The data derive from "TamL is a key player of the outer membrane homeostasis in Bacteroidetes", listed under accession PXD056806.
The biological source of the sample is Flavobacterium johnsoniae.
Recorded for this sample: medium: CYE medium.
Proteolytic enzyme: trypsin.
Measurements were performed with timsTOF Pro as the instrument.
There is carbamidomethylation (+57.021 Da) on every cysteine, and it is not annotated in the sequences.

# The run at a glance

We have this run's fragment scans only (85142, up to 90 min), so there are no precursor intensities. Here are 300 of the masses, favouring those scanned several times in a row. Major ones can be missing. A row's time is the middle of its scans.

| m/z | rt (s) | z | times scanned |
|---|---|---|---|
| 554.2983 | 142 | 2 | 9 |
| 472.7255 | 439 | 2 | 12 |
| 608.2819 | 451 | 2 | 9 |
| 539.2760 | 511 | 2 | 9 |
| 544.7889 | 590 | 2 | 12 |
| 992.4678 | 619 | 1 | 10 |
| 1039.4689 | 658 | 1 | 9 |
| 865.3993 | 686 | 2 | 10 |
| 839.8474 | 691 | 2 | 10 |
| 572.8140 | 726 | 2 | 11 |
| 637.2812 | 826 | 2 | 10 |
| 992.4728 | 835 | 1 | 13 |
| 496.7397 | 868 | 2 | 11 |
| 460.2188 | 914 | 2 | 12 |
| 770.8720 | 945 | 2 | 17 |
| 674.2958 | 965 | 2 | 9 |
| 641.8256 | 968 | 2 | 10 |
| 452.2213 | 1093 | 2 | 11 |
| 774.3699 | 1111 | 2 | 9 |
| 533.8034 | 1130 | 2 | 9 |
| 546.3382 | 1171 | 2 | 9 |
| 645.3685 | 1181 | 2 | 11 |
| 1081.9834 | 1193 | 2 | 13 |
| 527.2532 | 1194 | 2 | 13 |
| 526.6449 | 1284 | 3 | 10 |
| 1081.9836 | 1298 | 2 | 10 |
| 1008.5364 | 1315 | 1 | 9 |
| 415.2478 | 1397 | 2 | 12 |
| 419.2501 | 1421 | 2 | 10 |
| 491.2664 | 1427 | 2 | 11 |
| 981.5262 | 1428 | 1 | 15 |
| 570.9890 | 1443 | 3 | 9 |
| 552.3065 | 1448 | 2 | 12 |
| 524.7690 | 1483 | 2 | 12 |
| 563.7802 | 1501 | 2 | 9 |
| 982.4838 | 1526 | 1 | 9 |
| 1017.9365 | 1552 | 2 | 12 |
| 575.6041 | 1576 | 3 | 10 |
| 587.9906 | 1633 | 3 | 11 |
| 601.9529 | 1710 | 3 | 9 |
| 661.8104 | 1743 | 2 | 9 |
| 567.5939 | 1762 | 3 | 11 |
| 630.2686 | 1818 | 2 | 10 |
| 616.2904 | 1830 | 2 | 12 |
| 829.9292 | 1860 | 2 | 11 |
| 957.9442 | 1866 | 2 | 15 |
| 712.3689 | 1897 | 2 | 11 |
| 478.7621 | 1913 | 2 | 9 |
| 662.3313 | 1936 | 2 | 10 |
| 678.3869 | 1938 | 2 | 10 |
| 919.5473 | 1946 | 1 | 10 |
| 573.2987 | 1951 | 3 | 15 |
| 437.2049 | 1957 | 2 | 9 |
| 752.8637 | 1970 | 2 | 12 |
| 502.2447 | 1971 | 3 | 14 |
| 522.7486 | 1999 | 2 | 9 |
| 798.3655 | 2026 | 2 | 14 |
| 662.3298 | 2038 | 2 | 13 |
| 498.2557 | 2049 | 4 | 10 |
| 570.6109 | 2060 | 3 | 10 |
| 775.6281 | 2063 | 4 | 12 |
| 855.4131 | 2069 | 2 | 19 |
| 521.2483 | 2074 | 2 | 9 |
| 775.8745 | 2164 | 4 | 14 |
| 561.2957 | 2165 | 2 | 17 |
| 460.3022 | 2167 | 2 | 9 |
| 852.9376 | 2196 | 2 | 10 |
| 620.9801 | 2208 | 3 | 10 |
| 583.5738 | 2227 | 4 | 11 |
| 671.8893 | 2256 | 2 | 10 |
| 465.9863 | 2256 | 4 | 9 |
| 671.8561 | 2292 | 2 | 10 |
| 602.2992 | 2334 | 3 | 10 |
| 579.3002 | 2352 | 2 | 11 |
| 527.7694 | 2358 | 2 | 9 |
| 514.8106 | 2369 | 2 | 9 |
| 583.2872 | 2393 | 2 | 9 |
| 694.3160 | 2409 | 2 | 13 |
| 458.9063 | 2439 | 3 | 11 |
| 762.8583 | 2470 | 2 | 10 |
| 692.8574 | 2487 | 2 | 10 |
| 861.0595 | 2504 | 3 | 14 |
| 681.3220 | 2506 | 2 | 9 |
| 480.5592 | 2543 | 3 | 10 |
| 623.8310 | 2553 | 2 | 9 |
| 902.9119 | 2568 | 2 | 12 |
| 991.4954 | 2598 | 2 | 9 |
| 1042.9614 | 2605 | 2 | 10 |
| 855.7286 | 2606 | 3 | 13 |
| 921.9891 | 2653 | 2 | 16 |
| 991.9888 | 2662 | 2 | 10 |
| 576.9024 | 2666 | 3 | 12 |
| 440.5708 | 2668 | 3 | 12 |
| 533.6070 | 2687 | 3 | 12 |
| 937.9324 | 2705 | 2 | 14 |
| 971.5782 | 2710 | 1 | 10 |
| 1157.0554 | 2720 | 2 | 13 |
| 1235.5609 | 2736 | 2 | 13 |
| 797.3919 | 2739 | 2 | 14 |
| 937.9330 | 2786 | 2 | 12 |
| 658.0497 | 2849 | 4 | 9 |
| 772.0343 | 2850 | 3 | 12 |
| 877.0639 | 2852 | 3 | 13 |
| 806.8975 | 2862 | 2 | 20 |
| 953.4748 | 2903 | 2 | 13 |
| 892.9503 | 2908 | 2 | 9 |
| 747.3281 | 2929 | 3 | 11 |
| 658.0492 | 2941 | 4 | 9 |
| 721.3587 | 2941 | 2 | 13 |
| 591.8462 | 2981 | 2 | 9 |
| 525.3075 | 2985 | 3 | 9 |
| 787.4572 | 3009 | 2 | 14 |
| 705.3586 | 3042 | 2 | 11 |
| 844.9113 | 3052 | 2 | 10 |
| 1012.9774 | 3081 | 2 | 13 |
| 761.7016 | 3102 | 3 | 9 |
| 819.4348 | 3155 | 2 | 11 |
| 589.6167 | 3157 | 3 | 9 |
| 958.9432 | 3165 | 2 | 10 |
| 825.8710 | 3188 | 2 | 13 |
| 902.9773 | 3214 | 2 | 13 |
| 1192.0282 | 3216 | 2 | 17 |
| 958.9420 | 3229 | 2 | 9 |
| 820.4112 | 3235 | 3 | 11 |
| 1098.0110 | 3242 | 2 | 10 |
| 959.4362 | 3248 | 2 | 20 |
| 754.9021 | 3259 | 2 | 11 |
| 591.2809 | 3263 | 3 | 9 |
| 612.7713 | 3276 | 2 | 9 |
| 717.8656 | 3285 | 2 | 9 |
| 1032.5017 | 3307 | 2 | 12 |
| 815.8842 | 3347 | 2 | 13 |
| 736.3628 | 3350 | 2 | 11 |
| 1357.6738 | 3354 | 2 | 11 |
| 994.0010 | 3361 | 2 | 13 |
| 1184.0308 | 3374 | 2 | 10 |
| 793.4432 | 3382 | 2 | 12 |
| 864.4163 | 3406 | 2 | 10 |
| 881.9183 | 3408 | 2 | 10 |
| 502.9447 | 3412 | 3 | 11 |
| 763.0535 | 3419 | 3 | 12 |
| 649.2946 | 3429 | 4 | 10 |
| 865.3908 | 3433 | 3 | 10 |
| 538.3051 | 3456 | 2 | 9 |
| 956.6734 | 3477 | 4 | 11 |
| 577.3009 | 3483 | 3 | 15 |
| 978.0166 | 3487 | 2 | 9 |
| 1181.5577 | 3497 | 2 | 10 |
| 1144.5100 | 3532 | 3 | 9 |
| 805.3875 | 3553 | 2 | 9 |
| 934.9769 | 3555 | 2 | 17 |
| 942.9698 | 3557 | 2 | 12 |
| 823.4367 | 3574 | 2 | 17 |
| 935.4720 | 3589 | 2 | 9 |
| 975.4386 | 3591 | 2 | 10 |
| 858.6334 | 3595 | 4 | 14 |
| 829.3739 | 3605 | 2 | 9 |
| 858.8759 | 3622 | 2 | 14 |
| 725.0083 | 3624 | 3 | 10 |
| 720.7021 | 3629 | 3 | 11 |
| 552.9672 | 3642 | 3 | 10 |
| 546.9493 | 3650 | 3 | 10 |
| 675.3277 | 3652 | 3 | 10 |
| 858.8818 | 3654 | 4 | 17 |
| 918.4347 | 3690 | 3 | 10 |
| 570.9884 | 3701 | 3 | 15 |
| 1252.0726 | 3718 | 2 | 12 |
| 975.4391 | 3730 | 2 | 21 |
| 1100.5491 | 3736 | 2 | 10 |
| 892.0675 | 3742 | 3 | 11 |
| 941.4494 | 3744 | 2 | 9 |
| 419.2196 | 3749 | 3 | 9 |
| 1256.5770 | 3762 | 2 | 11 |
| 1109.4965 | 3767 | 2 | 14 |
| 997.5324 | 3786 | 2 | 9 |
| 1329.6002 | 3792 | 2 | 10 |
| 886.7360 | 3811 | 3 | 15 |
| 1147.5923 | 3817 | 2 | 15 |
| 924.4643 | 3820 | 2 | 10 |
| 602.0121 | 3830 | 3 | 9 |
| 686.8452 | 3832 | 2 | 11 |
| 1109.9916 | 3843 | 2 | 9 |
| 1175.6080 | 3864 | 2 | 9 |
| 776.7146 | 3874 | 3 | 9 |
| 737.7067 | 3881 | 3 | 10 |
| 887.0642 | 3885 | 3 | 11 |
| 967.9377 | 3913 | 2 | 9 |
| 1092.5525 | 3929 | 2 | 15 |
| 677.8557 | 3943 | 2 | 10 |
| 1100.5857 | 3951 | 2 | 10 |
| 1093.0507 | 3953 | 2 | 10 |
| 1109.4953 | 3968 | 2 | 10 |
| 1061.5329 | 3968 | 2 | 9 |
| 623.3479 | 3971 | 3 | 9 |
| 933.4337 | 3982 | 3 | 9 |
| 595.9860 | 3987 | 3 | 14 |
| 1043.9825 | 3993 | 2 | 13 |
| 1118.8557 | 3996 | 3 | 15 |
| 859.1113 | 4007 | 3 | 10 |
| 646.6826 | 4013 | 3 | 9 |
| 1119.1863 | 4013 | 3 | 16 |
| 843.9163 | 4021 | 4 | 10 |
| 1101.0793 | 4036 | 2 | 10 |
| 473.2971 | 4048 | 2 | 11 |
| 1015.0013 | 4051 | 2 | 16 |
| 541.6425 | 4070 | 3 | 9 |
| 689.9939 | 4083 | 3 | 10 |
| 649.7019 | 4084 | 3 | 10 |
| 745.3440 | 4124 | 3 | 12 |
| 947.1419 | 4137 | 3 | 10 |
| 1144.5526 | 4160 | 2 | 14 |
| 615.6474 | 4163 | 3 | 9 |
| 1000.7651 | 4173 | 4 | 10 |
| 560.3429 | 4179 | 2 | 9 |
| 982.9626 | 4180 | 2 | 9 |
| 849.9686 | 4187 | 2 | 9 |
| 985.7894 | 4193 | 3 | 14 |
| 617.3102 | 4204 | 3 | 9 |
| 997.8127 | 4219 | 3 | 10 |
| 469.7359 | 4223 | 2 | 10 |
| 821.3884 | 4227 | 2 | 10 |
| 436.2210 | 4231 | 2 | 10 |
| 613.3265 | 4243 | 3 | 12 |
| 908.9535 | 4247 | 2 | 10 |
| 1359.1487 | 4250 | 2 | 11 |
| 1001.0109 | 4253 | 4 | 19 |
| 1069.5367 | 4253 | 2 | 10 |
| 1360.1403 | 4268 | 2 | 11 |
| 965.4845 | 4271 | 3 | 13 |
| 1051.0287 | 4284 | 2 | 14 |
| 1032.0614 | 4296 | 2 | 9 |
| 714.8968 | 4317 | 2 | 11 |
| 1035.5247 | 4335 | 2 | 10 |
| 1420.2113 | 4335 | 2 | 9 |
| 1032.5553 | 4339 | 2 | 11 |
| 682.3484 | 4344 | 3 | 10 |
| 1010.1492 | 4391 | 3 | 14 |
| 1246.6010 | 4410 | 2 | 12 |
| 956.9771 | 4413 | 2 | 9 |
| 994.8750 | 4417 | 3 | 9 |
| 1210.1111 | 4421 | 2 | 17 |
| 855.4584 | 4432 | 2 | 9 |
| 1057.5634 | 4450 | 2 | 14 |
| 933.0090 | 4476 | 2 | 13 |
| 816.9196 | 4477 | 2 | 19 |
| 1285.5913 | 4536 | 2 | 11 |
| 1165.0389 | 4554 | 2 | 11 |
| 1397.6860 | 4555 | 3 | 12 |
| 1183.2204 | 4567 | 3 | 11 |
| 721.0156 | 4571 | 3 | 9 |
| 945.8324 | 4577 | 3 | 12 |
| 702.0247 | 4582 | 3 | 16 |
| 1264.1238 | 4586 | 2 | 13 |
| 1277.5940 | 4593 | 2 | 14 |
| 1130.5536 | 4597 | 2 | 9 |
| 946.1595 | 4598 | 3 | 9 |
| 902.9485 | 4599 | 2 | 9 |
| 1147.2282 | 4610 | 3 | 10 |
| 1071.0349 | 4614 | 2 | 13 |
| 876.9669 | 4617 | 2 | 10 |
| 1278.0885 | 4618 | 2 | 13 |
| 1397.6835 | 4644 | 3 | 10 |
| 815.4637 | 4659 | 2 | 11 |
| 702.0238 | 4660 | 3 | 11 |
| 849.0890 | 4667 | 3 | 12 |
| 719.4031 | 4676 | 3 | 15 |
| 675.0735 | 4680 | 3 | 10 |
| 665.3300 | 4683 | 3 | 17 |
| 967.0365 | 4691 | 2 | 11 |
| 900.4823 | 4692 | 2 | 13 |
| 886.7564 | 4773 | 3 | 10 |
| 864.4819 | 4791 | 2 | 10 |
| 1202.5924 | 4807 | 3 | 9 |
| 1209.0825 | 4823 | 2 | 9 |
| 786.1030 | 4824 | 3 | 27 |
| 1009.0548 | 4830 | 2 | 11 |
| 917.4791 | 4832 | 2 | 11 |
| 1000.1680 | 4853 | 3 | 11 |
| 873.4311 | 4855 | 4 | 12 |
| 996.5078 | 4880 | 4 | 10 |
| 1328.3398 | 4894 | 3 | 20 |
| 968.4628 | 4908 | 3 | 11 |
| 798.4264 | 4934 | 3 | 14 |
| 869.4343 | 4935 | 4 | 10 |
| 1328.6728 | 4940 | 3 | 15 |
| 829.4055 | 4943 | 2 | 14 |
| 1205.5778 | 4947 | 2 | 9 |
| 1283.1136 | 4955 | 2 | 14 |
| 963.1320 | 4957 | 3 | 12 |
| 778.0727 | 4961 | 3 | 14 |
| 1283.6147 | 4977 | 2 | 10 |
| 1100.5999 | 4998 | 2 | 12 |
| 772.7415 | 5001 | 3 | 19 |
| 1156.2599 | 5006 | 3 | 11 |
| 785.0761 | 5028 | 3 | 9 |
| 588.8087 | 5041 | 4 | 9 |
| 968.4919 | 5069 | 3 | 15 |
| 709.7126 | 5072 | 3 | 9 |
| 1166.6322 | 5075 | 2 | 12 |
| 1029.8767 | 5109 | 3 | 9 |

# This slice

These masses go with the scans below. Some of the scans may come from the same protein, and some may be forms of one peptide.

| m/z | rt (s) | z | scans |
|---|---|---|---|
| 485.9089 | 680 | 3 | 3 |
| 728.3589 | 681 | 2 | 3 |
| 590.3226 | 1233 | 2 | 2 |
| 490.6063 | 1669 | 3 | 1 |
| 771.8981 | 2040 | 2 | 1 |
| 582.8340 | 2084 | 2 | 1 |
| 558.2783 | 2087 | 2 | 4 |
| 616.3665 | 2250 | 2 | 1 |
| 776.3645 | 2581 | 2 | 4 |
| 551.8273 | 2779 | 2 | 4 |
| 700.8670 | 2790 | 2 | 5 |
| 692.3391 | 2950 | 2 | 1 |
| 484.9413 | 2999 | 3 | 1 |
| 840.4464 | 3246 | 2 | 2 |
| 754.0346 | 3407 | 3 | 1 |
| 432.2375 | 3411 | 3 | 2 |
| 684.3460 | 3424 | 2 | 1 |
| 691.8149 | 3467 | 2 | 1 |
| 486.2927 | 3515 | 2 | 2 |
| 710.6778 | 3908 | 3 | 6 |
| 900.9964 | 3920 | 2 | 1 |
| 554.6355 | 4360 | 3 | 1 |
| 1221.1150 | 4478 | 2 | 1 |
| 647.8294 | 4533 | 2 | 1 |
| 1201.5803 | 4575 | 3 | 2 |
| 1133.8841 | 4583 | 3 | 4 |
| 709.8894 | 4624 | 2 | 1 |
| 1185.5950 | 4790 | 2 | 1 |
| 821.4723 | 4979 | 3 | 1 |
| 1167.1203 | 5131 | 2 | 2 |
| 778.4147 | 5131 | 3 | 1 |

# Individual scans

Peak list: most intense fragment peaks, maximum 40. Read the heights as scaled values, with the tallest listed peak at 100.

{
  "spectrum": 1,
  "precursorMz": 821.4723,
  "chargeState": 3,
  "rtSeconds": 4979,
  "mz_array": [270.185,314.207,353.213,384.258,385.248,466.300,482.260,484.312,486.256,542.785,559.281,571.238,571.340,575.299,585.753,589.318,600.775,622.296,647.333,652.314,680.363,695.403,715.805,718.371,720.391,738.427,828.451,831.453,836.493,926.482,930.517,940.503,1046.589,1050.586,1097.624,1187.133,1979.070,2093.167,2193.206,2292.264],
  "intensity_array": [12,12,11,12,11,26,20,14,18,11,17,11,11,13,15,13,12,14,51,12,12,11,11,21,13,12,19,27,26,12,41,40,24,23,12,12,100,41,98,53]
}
Marked peaks: b3 = 270.19; int VTL = 314.21; b4-H2O = 353.21; int AVTL = 385.25; b5-H2O = 466.30; b5 = 484.31; y7-NH3 = 720.39; y8 = 836.49; y17 2+ = 940.50; y19 2+ = 1046.59; y10 = 1050.59; y18 = 1979.07; y20 = 2193.21; y21 = 2292.26
What it could be:
#1 VAVTLVETTQELKDVVVTSFGVK (fairly high, 90%)
Apparently also in the isolation window: VSLADLIVLAGSAGVEK/2 at m/z 821.48, with b5 = 486.26; y7 = 647.33; y8 = 718.37; y9 = 831.45

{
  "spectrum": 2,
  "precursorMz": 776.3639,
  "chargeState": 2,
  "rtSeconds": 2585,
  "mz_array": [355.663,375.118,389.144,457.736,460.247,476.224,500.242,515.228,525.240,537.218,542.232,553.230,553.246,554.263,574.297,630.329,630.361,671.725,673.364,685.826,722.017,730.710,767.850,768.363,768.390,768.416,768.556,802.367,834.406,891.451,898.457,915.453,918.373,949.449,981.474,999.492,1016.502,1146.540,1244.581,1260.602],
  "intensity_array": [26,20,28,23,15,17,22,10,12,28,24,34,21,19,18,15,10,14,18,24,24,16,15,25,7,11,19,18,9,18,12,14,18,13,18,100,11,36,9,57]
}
Marked peaks: b3-NH3 = 389.14; y4 = 460.25; y9 2+ = 500.24; b4 = 553.25; y5 = 574.30; y6 = 673.36; y12-H2O 2+ = 685.83; prec-NH3 2+ = 767.85; y9-H2O = 981.47; y9 = 999.49; y10 = 1146.54; y11 = 1260.60
What it could be:
#1 YQNFPNDVNVGER (high, 99%)

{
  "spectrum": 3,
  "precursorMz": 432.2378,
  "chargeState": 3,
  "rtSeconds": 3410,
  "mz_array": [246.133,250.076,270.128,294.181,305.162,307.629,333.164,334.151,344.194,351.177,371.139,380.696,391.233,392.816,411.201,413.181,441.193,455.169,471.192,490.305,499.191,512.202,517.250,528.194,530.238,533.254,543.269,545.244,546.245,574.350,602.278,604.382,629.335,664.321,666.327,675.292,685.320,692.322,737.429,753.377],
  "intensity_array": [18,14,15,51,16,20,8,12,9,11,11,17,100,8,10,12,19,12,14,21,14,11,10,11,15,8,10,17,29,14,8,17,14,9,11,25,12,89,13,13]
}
Marked peaks: y2 = 294.18; int VPF = 344.19; y3 = 391.23; y4 = 490.31; b5 = 545.24; a6 = 664.32; b6-NH3 = 675.29; b6 = 692.32
What it could be:
#1 MKGNNFIVPFK (high, 99%)

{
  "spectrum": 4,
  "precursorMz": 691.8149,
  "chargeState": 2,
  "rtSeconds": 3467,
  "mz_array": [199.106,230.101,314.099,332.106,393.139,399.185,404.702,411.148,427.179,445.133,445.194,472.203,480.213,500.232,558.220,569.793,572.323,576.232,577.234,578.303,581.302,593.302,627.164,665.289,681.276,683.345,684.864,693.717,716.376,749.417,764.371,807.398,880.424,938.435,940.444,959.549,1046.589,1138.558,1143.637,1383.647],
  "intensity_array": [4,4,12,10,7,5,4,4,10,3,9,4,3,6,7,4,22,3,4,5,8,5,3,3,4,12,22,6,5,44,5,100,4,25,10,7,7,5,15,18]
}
Marked peaks: b3-H2O = 314.10; b3 = 332.11; b4-H2O = 427.18; b4 = 445.19; b5-H2O = 558.22; b5 = 576.23; y5 = 581.30; y7 = 807.40; y8 = 938.44; y10 = 1138.56
What it could be:
#1 DESIMPETTFGR (fairly high, 90%)

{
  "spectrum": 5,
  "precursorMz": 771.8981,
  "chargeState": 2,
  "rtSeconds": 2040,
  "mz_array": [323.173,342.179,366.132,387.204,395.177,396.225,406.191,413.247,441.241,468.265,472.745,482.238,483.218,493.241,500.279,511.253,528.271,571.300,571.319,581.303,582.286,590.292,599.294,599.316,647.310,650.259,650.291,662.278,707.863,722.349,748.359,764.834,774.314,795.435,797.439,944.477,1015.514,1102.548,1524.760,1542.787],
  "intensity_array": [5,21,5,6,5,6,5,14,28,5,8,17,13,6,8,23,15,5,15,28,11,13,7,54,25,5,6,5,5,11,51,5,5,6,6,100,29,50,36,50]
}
Marked peaks: b4 = 342.18; a5 = 413.25; b5 = 441.24; y10 2+ = 472.75; y5 = 493.24; a6 = 500.28; b6-NH3 = 511.25; b6 = 528.27; a7 = 571.32; b7-H2O = 581.30; b7-NH3 = 582.29; y6 = 590.29; b7 = 599.32; y7 = 647.31; y15 2+ = 707.86; y8 = 748.36; b9 = 795.44; y10 = 944.48; y11 = 1015.51; y12 = 1102.55; prec = 1542.79
What it could be:
#1 AGVNVSAPVTGPSGSSR (high, 99%)

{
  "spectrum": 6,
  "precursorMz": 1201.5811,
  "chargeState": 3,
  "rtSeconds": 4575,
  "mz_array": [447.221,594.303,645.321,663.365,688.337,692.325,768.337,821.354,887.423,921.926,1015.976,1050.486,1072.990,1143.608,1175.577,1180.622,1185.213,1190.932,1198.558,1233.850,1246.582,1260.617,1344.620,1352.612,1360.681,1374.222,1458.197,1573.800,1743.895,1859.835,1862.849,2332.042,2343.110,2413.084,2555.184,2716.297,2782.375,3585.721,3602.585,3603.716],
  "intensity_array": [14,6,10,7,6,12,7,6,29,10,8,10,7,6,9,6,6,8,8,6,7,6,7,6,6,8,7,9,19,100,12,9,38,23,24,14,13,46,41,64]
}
Marked peaks: y5 = 447.22; b8 = 645.32; y8 = 821.35; b10 = 887.42; y21 2+ = 1072.99; b13 = 1260.62; b16 = 1573.80; b18 = 1743.90; y18 = 1859.84; y23 = 2343.11; y26 = 2716.30; b28 = 2782.38
What it could be:
#1 GATSASGLNQPLYVVDGIPIDNTQQGNAGMWGGADK (low, 60%)
#2 anything else (low, 40%)

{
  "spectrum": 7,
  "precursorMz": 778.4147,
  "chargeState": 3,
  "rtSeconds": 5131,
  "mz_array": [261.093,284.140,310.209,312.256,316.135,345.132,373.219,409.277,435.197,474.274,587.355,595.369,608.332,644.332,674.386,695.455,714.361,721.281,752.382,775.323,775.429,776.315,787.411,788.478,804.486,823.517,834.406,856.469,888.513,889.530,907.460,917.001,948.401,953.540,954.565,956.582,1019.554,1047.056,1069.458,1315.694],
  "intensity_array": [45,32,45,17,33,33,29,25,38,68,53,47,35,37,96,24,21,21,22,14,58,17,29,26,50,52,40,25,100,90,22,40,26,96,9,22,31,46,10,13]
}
Marked peaks: b3 = 310.21; y3 = 373.22; y4 = 474.27; y5 = 587.36; y6 = 674.39; y7 = 775.43; b8-H2O = 804.49; y8 = 888.51; b9 = 953.54; y9 = 1019.55
What it could be:
#1 IPVIVATQMMETMITSLTPTR (fairly high, 90%)

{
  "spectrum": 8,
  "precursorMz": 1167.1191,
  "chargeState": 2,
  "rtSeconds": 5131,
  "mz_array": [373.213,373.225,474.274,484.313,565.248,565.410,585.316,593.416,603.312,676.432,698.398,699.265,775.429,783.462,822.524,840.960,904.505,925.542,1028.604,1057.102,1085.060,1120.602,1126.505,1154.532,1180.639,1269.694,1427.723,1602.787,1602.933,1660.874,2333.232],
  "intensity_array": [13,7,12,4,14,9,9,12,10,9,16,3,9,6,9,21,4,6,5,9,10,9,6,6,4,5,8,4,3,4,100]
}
Same neutral mass as scan 7, at another charge and at about the same time. The peaks in common include that scan's y3, y4 and y7.
Marked peaks: y3 = 373.23; y4 = 474.27; b6 = 593.42; b7-H2O = 676.43; y7 = 775.43; b8 = 822.52; y10 = 1120.60; b13-H2O = 1427.72
What it could be:
#1 IPVIVATQMMETMITSLTPTR (fairly high, 90%)

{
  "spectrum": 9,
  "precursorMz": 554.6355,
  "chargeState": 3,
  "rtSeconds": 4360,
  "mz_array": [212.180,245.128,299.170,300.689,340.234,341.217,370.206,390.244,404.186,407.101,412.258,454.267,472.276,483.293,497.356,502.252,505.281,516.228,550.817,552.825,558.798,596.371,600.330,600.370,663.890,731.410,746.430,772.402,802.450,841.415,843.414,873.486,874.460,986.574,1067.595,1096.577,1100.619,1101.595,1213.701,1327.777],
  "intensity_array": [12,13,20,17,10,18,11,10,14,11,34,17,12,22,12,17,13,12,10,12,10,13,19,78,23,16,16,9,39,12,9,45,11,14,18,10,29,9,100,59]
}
Marked peaks: int NLA = 299.17; y5 2+ = 300.69; int LIN = 341.22; int NLAA = 370.21; int INLA = 412.26; int PIKD = 454.27; y10 2+ = 550.82; y5 = 600.37; y12 2+ = 663.89; y6 = 731.41; b7-NH3 = 772.40; y7 = 802.45; b8-NH3 = 843.41; y8 = 873.49; y9 = 986.57; y10 = 1100.62; y11 = 1213.70
What it could be:
#1 GDYLINLAAMPIKDK (high, 99%)

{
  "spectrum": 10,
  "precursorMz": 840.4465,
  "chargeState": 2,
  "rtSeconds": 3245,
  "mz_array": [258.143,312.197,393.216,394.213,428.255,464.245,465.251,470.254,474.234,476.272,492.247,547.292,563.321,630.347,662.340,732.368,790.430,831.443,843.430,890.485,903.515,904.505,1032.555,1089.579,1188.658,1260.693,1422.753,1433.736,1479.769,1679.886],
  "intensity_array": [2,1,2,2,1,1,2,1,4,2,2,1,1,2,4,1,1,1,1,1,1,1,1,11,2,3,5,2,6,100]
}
Marked peaks: b3 = 258.14; b5-H2O = 474.23; y4 = 476.27; b5 = 492.25; y12 2+ = 630.35; y6 = 662.34; y7 = 790.43; prec-H2O 2+ = 831.44; y8 = 903.52; y9 = 1032.56; y10 = 1089.58; y11 = 1188.66; y13 = 1422.75; y14 = 1479.77; prec = 1679.89
What it could be:
#1 SLGYAVGEIKGEDLTK (low, 50%)
#2 SLGYAVGELKGEDLTK (low, 50%)
Leucine and isoleucine cannot be told apart here.

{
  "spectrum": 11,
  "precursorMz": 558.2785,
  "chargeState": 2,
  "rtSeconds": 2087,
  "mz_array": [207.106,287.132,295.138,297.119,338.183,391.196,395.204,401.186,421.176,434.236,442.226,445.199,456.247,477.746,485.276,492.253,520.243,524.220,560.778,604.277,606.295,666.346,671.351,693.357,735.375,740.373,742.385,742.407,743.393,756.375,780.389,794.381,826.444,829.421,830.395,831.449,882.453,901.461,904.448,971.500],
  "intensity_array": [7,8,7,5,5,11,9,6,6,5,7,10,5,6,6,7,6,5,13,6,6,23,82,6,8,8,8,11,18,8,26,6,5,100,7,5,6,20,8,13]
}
Marked peaks: b4 = 287.13; y2 = 338.18; y3 = 395.20; y8-NH3 2+ = 442.23; b6 = 445.20; y9-NH3 2+ = 477.75; y5 = 671.35; y6 = 742.39; y7 = 829.42; y8-H2O = 882.45; y9 = 971.50
What it could be:
#1 GSAASALYGYR (high, 99%)

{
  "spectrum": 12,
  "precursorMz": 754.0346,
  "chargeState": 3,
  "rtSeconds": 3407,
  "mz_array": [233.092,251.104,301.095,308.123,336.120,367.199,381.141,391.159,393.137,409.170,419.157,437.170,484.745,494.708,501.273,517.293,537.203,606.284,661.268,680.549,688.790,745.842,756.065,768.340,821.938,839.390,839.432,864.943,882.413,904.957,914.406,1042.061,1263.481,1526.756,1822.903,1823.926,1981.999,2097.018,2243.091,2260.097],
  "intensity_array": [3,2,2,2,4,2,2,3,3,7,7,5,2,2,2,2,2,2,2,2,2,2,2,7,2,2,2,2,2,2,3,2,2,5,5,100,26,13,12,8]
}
Marked peaks: a2 = 251.10; a3 = 308.12; b3 = 336.12; y3 = 367.20; a4 = 409.17; b4-H2O = 419.16; b4 = 437.17; b16-NH3 2+ = 839.39; y14 = 1526.76; y17 = 1823.93; y19 = 1982.00; y20 = 2097.02; prec = 2260.10
What it could be:
#1 YDGTPSLSLDGATRPYQAYGK (fairly high, 90%)

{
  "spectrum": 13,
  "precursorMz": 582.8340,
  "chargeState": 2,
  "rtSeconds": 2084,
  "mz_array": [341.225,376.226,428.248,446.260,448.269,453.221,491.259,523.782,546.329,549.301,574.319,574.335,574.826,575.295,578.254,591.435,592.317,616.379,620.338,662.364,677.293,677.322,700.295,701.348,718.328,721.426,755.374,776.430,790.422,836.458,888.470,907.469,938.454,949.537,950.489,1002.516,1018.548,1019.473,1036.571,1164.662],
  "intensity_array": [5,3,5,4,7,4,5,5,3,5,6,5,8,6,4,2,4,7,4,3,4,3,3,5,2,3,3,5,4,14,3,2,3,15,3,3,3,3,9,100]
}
Marked peaks: y4-H2O = 428.25; y4 = 446.26; b5 = 549.30; prec-NH3 2+ = 574.32; prec-NH3 2+ isotope = 574.83; b6 = 620.34; b8 = 776.43; y8 = 836.46; y9 = 949.54; b10 = 1018.55; y10 = 1036.57; prec = 1164.66
What it could be:
#1 KSLGYAVGEIK (low, 50%)
#2 KSLGYAVGELK (low, 50%)
Leucine and isoleucine cannot be told apart here.

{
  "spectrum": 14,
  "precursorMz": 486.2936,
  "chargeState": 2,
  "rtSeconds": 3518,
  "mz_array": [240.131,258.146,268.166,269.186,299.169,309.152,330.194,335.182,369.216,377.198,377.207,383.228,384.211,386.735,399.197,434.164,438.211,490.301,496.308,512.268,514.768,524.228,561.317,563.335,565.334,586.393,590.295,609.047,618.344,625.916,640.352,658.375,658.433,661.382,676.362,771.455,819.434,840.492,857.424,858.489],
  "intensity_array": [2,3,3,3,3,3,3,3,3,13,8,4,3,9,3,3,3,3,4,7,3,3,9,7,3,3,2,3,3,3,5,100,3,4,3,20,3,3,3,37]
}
Marked peaks: y2-H2O = 258.15; y3 = 377.21; int PALT = 383.23; int PALTE = 512.27; y5 = 561.32; y6 = 658.38; y7 = 771.46; y8-H2O = 840.49; y8 = 858.49
What it could be:
#1 ISLPALTEK (high, 99%)

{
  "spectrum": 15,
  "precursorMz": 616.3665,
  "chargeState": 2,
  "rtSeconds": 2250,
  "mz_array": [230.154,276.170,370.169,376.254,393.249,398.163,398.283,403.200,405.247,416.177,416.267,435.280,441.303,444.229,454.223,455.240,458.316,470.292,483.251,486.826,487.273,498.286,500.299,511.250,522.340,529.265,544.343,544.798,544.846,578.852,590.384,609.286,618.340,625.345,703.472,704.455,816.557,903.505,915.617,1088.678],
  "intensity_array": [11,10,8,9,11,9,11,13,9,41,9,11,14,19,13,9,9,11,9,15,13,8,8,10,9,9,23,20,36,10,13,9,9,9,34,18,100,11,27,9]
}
Marked peaks: y3 = 376.25; b5-H2O = 398.16; b5 = 416.18; y8 2+ = 458.32; y9 2+ = 486.83; b6-H2O = 511.25; b6 = 529.27; y10 2+ = 544.34; y11-H2O 2+ = 578.85; y5 = 590.38; y6 = 703.47; y7 = 816.56; y8 = 915.62
What it could be:
#1 GSN[Deamidated]GVILITTKK (high, 98%)

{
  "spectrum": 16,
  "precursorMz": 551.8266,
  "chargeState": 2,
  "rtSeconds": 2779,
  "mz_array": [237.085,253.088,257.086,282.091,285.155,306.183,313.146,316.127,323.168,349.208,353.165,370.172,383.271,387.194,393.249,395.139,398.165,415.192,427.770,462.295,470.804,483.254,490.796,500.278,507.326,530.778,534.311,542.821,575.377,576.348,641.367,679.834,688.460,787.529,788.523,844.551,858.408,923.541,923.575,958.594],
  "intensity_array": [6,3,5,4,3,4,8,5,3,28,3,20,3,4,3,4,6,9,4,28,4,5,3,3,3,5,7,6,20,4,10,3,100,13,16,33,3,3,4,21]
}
Marked peaks: b4 = 316.13; y3 = 349.21; b5-NH3 = 398.17; b5 = 415.19; y4 = 462.30; y9-H2O 2+ = 470.80; prec-H2O 2+ = 542.82; y5 = 575.38; b7 = 641.37; y6 = 688.46; y7 = 787.53; y8 = 844.55; y9 = 958.59
What it could be:
#1 GSNGVILITTK (high, 99%)

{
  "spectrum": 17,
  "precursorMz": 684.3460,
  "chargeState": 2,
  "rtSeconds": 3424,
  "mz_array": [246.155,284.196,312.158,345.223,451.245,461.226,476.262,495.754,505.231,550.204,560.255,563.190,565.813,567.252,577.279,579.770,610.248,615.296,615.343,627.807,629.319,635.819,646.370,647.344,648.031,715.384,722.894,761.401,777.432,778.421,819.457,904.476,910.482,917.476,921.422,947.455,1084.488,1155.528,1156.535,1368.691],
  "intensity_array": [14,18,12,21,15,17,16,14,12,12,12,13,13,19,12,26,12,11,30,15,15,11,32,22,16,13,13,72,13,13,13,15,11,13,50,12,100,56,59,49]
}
Marked peaks: y2 = 246.16; b3 = 284.20; y3 = 345.22; y4 = 476.26; y11 2+ = 627.81; y6 = 646.37; y7 = 761.40; y8 = 921.42; y9 = 1084.49; y10 = 1155.53; y10 isotope = 1156.54
What it could be:
#1 IVAYCDGLMVAR (high, 99%)

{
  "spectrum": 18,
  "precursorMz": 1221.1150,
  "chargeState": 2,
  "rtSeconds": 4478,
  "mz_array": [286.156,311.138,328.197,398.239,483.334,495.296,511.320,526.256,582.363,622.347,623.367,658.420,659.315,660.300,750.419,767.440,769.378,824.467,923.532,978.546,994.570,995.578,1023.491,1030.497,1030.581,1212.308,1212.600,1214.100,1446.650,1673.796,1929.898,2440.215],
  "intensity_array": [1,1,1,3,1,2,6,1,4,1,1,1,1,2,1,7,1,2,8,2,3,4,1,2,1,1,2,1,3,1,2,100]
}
Marked peaks: b4 = 398.24; b5 = 511.32; y4-H2O = 526.26; b6 = 582.36; b7-NH3 = 622.35; y5 = 659.32; b8-NH3 = 750.42; b8 = 767.44; b9 = 824.47; b10 = 923.53; b11 = 994.57; b11 isotope = 995.58; y9 = 1030.50; y13 = 1446.65; y16 = 1673.80; y19 = 1929.90; prec = 2440.22
What it could be:
#1 GNLIIAGQGVAPTSMGLSNDFSYK selected as M+1 (fairly high, 90%)

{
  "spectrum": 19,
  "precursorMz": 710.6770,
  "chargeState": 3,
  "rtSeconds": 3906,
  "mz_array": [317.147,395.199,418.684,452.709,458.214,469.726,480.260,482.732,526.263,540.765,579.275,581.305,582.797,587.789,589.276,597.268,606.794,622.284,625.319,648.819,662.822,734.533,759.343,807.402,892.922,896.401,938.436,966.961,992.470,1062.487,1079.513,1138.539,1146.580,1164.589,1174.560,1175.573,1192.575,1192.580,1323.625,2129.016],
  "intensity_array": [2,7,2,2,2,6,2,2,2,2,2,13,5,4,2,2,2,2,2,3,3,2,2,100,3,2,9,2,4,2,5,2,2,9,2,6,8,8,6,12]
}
Compared with scan 4, this peptide measures about 747.39 Da heavier. Shared peaks include scan 4's y5, y7, y8 and y10. Moved by the same mass: scan 4's b3 to 1079.51 (b10 here), b4 to 1192.58 (b11 here), b5 to 1323.63 (b12 here).
Marked peaks: y7-H2O 2+ = 395.20; y8 2+ = 469.73; y4 = 480.26; y9 2+ = 526.26; y5 = 581.31; b11-H2O 2+ = 587.79; y7 = 807.40; y8 = 938.44; b9 = 992.47; b10-NH3 = 1062.49; b10 = 1079.51; y10 = 1138.54; a11 = 1164.59; b11-H2O = 1174.56; b11-NH3 = 1175.57; b11 = 1192.58; b12 = 1323.63
What it could be:
#1 LSFGNTKDESIMPETTFGR (fairly high, 90%)

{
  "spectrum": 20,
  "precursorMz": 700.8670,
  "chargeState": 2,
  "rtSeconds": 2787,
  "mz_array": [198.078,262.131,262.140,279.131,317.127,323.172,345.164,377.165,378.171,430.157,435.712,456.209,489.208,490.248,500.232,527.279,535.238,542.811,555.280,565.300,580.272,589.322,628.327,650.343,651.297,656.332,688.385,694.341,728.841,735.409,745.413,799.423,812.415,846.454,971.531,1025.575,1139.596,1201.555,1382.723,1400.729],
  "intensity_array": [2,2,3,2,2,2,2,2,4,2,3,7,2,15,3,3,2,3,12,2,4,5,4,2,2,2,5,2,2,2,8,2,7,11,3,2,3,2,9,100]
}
Marked peaks: no ion series assigned
What it could be: not identified

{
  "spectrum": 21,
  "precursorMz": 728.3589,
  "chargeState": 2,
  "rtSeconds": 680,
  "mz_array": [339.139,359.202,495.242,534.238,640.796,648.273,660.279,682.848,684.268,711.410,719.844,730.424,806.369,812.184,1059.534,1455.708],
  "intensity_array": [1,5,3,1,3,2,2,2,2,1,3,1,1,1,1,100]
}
Marked peaks: b3 = 339.14; y3 = 359.20; b4 = 495.24; prec-NH3 2+ = 719.84; prec = 1455.71
What it could be:
#1 SHNRPYLNDSPR (fairly high, 90%)

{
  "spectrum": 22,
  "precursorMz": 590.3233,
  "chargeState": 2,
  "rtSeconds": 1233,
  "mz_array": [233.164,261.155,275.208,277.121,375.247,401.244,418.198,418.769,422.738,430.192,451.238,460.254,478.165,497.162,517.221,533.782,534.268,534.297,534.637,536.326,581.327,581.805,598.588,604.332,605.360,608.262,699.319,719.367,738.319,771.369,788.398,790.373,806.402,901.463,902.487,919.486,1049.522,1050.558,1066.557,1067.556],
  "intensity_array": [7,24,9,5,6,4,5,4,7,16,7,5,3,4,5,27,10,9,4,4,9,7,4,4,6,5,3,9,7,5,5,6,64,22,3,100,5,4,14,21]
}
Marked peaks: a2 = 233.16; b2 = 261.16; y2 = 275.21; int LSDN = 430.19; y8-H2O 2+ = 451.24; y8 2+ = 460.25; y9 2+ = 533.78; prec-H2O 2+ = 581.33; prec-NH3 2+ = 581.81; y5 = 604.33; y6 = 719.37; y7-H2O = 788.40; y7 = 806.40; y8-H2O = 901.46; y8 = 919.49; y9-NH3 = 1049.52; y9 = 1066.56
What it could be:
#1 IFLSDNTNKK (high, 99%)

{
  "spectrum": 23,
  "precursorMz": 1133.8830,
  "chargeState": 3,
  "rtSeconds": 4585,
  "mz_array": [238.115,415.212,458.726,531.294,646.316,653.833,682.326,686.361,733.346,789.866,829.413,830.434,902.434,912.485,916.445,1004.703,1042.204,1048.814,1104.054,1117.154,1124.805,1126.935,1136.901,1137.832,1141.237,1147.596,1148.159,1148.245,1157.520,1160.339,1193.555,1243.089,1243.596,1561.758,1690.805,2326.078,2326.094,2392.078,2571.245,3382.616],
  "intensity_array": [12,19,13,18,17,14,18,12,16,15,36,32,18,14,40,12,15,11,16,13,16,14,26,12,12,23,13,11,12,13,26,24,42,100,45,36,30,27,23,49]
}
Marked peaks: y8 2+ = 415.21; y9 2+ = 458.73; y4 = 531.29; int PTGINY = 646.32; y13 2+ = 682.33; y8 = 829.41; y17 2+ = 902.43; y9 = 916.45; y11 = 1193.56; y15 = 1561.76; y16 = 1690.81; y21 = 2326.08
What it could be:
#1 AVIGIDDINYEYTEIEPTGINYSPGGSIENR (fairly high, 90%)

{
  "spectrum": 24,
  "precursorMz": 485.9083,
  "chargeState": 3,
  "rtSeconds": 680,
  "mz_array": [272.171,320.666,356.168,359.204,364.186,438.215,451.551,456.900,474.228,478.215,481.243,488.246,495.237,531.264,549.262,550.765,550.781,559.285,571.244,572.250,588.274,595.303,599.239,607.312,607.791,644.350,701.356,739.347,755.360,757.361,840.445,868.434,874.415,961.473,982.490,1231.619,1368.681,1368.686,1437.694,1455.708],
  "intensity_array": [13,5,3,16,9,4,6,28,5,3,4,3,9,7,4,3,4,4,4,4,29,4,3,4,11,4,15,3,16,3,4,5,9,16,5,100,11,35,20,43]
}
Marked peaks: y2 = 272.17; y3 = 359.20; y11 3+ = 456.90; y4 = 474.23; b4-NH3 = 478.22; y8 2+ = 481.24; b4 = 495.24; int NRPY = 531.26; b9 2+ = 549.26; y9-NH3 2+ = 550.78; y9 2+ = 559.29; y5-NH3 = 571.24; y5 = 588.27; y10-H2O 2+ = 607.31; y10-NH3 2+ = 607.79; y6 = 701.36; b6 = 755.36; a7 = 840.45; b7 = 868.43; y8 = 961.47; b8 = 982.49; y10 = 1231.62; y11 = 1368.68; prec = 1455.71
What it could be:
#1 SHNRPYLNDSPR (high, 99%)

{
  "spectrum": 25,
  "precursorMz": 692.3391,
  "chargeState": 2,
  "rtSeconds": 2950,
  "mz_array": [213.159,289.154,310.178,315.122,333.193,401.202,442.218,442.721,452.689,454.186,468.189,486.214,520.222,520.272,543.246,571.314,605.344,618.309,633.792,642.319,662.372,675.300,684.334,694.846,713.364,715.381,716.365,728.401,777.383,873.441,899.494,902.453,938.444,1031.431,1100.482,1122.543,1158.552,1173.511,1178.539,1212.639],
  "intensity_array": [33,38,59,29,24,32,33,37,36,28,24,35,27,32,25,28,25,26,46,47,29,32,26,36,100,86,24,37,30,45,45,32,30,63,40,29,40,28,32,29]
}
Compared with scan 17, the neutral mass is about 15.99 Da heavier. Moved by the same mass: that scan's y6 to 662.37, y7 to 777.38, y9 to 1100.48.
Marked peaks: b2 = 213.16; y5 = 605.34; y6 = 662.37; y7 = 777.38; y9 = 1100.48
What it could be:
#1 IVAYCDGLM[Oxidation]VAR (fairly high, 90%)

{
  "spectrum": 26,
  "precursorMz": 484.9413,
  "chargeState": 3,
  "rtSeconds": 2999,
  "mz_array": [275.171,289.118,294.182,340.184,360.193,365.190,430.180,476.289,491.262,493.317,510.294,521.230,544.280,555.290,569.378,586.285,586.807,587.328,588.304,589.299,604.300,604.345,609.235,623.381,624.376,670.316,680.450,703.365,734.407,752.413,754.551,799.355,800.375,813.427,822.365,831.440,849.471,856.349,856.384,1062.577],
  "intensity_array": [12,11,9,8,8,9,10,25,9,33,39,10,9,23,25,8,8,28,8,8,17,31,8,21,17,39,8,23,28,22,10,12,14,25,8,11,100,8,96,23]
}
Marked peaks: b4 = 476.29; y4 = 510.29; b5-NH3 = 587.33; int PEITY = 604.30; b5 = 604.35; y5 = 623.38; int PEITYV = 703.37; y6-H2O = 734.41; y6 = 752.41; b7-NH3 = 813.43; y7 = 849.47
What it could be:
#1 KYALQPEITYVK (fairly high, 90%)

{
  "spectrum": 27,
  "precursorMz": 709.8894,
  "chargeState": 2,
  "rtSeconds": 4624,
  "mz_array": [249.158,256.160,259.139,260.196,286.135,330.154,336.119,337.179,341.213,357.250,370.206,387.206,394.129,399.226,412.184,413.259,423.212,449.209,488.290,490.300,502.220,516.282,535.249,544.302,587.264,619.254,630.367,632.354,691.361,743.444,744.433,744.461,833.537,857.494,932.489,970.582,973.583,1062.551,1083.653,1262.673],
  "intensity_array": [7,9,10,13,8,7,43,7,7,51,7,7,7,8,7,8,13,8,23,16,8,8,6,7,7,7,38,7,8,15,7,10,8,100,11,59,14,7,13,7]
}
Against scan 9, the neutral mass is about 243.12 Da lighter. Moved by the same mass: that scan's y5 to 357.25 (y3 here), y6 to 488.29 (y4 here), y8 to 630.37 (y6 here), y9 to 743.44 (y7 here), y10 to 857.49 (y8 here).
Marked peaks: y2 = 260.20; b3 = 336.12; y3 = 357.25; int NLAA = 370.21; int LAAM = 387.21; b4 = 449.21; y4 = 488.29; y6 = 630.37; y7 = 743.44; y8 = 857.49; y9 = 970.58; y10 = 1083.65
What it could be:
#1 GDYLINLAAMPIK (high, 99%)

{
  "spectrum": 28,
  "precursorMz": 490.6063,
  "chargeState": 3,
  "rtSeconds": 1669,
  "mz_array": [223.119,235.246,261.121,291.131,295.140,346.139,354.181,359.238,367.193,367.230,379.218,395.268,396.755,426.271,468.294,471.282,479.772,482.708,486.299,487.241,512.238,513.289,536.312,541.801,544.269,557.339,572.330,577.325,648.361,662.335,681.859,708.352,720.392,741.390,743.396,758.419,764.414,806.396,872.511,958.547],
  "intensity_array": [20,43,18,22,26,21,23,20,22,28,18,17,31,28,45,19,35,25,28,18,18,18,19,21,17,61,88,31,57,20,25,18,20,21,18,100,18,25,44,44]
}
Marked peaks: y4-H2O = 468.29; y9 2+ = 479.77; y4 = 486.30; y10 2+ = 536.31; y5 = 557.34; y7-NH3 = 741.39; y7 = 758.42; y9 = 958.55
What it could be:
#1 NNVALSLNSAPNKK (fairly high, 90%)

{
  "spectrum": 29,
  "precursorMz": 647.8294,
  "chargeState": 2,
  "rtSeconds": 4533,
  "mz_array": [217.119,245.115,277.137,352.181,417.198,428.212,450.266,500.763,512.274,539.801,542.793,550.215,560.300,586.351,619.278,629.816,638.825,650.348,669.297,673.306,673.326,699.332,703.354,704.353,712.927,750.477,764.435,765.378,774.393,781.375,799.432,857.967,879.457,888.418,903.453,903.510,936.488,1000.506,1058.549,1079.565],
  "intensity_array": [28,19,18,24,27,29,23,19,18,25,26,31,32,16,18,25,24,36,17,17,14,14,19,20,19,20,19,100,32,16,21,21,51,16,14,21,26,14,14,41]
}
Marked peaks: y2-NH3 = 245.12; b4 = 417.20; b5-H2O = 512.27; y10 2+ = 539.80; prec-H2O 2+ = 638.83; y6 = 650.35; y7 = 765.38
What it could be:
#1 TDSLLDFAGLDK (fairly high, 90%)

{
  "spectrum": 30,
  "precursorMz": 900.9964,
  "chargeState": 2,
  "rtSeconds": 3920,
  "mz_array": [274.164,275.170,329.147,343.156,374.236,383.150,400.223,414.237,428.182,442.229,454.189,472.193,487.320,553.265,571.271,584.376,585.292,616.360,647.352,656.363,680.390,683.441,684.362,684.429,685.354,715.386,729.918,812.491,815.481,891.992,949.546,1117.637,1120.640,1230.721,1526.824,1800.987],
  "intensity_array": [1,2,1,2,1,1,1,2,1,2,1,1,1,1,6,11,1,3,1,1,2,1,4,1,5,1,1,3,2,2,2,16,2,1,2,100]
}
Marked peaks: y2 = 275.17; b4 = 343.16; y3 = 374.24; a5 = 414.24; b5 = 442.23; y4 = 487.32; b6-H2O = 553.27; b6 = 571.27; y5 = 584.38; a7 = 656.36; y12 2+ = 680.39; y6 = 683.44; b7 = 684.36; y13 2+ = 729.92; y7 = 812.49; prec-H2O 2+ = 891.99; y8 = 949.55; y10 = 1117.64; y11 = 1230.72; b15 = 1526.82; prec = 1800.99
What it could be:
#1 GDLGVELPAHEVPLVQK (high, 99%)

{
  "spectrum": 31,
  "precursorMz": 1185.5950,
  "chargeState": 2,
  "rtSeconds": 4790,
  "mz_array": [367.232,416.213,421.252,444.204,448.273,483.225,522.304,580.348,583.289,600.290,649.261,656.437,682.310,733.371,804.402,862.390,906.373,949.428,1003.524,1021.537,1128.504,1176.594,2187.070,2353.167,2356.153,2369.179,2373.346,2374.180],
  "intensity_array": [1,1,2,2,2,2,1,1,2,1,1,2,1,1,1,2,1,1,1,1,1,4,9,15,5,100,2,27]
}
Marked peaks: a5 = 416.21; b5 = 444.20; b6-H2O = 483.23; b7 = 600.29; y6 = 656.44; b9 = 862.39; b10 = 949.43; prec-H2O 2+ = 1176.59
What it could be:
#1 N[Deamidated]GTGIGVDFSTNSTFNTPVSLLK (low, 55%)
#2 anything else (low, 45%)

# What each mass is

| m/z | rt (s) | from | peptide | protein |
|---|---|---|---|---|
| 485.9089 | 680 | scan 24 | SHNRPYLNDSPR | SusC-like TonB-dependent receptor (A5FGE4) |
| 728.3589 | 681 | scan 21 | SHNRPYLNDSPR | SusC-like TonB-dependent receptor (A5FGE4) |
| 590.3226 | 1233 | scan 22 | IFLSDNTNKK | Hypothetical lipoprotein (A5FAG0) |
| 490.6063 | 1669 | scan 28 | NNVALSLNSAPNKK | SusC-like TonB-dependent receptor (A5FGE4) |
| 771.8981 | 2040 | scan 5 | AGVNVSAPVTGPSGSSR | SusC-like TonB-dependent receptor (A5FGE4) |
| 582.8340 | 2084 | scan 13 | KSLGYAVGEIK (I or L uncertain) | SusC-like TonB-dependent receptor (A5FGE4) |
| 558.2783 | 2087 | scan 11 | GSAASALYGYR | SusC-like TonB-dependent receptor (A5FGE4) |
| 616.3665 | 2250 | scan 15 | GSN[Deamidated]GVILITTKK | SusC-like TonB-dependent receptor (A5FGE4) |
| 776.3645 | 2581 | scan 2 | YQNFPNDVNVGER | Pyruvate kinase (A0A1M5HC92) |
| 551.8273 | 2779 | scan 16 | GSNGVILITTK | SusC-like TonB-dependent receptor (A5FGE4) |
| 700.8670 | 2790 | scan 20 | unlabelled | - |
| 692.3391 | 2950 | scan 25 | IVAYCDGLM[Oxidation]VAR | Pyruvate kinase (A0A1M5HC92) |
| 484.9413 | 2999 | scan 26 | KYALQPEITYVK | Outer membrane insertion C-terminal signal (A0A1M5HI02) |
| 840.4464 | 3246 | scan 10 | SLGYAVGEIKGEDLTK (I or L uncertain) | SusC-like TonB-dependent receptor (A5FGE4) |
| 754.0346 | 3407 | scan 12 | YDGTPSLSLDGATRPYQAYGK | SusC-like TonB-dependent receptor (A5FGE4) |
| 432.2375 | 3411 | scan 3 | MKGNNFIVPFK | SusC-like TonB-dependent receptor (A5FGE4) |
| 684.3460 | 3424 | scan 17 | IVAYCDGLMVAR | Pyruvate kinase (A0A1M5HC92) |
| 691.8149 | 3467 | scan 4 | DESIMPETTFGR | SusC-like TonB-dependent receptor (A5FGE4) |
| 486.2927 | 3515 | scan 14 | ISLPALTEK | Pyruvate kinase (A0A1M5HC92) |
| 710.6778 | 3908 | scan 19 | LSFGNTKDESIMPETTFGR | SusC-like TonB-dependent receptor (A5FGE4) |
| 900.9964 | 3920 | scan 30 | GDLGVELPAHEVPLVQK | Pyruvate kinase (A0A1M5HC92) |
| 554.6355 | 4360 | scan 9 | GDYLINLAAMPIKDK | Pyruvate kinase (A0A1M5HC92) |
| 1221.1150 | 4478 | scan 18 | GNLIIAGQGVAPTSMGLSNDFSYK selected as M+1 | SusC-like TonB-dependent receptor (A5FGE4) |
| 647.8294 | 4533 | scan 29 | TDSLLDFAGLDK | Uncharacterized protein (A5FBU3) |
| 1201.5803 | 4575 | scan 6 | GATSASGLNQPLYVVDGIPIDNTQQGNAGMWGGADK (uncertain) | SusC-like TonB-dependent receptor (A5FGE4), if the peptide is right |
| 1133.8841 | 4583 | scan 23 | AVIGIDDINYEYTEIEPTGINYSPGGSIENR | SusC-like TonB-dependent receptor (A5FGE4) |
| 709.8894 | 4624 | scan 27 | GDYLINLAAMPIK | Pyruvate kinase (A0A1M5HC92) |
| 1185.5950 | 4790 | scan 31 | N[Deamidated]GTGIGVDFSTNSTFNTPVSLLK (uncertain) | SusC-like TonB-dependent receptor (A5FGE4), if the peptide is right |
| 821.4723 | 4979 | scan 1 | VAVTLVETTQELKDVVVTSFGVK | SusC-like TonB-dependent receptor (A5FGE4) |
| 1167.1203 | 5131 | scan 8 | IPVIVATQMMETMITSLTPTR | Pyruvate kinase (A0A1M5HC92) |
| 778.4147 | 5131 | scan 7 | IPVIVATQMMETMITSLTPTR | Pyruvate kinase (A0A1M5HC92) |

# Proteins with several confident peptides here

- Scans 1, 3, 4, 5, 10, 11, 12, 13, 15, 16, 18, 19, 21, 23, 24 and 28: 15 peptides of SusC-like TonB-dependent receptor (Fjoh_2711, A5FGE4). These scans cover residues 93-115, 119-135, 150-166, 226-248, 310-330, 360-392, 406-417, 492-522, 565-575 and 853-876 of its 1032 residues. Scans 6 and 31 may belong here too.
- Scans 2, 7, 8, 9, 14, 17, 25, 27 and 30: 7 peptides of Pyruvate kinase (SAMN05444388_101800, A0A1M5HC92). These scans cover residues 111-123, 167-175, 235-263, 274-294 and 451-465 of its 477 residues.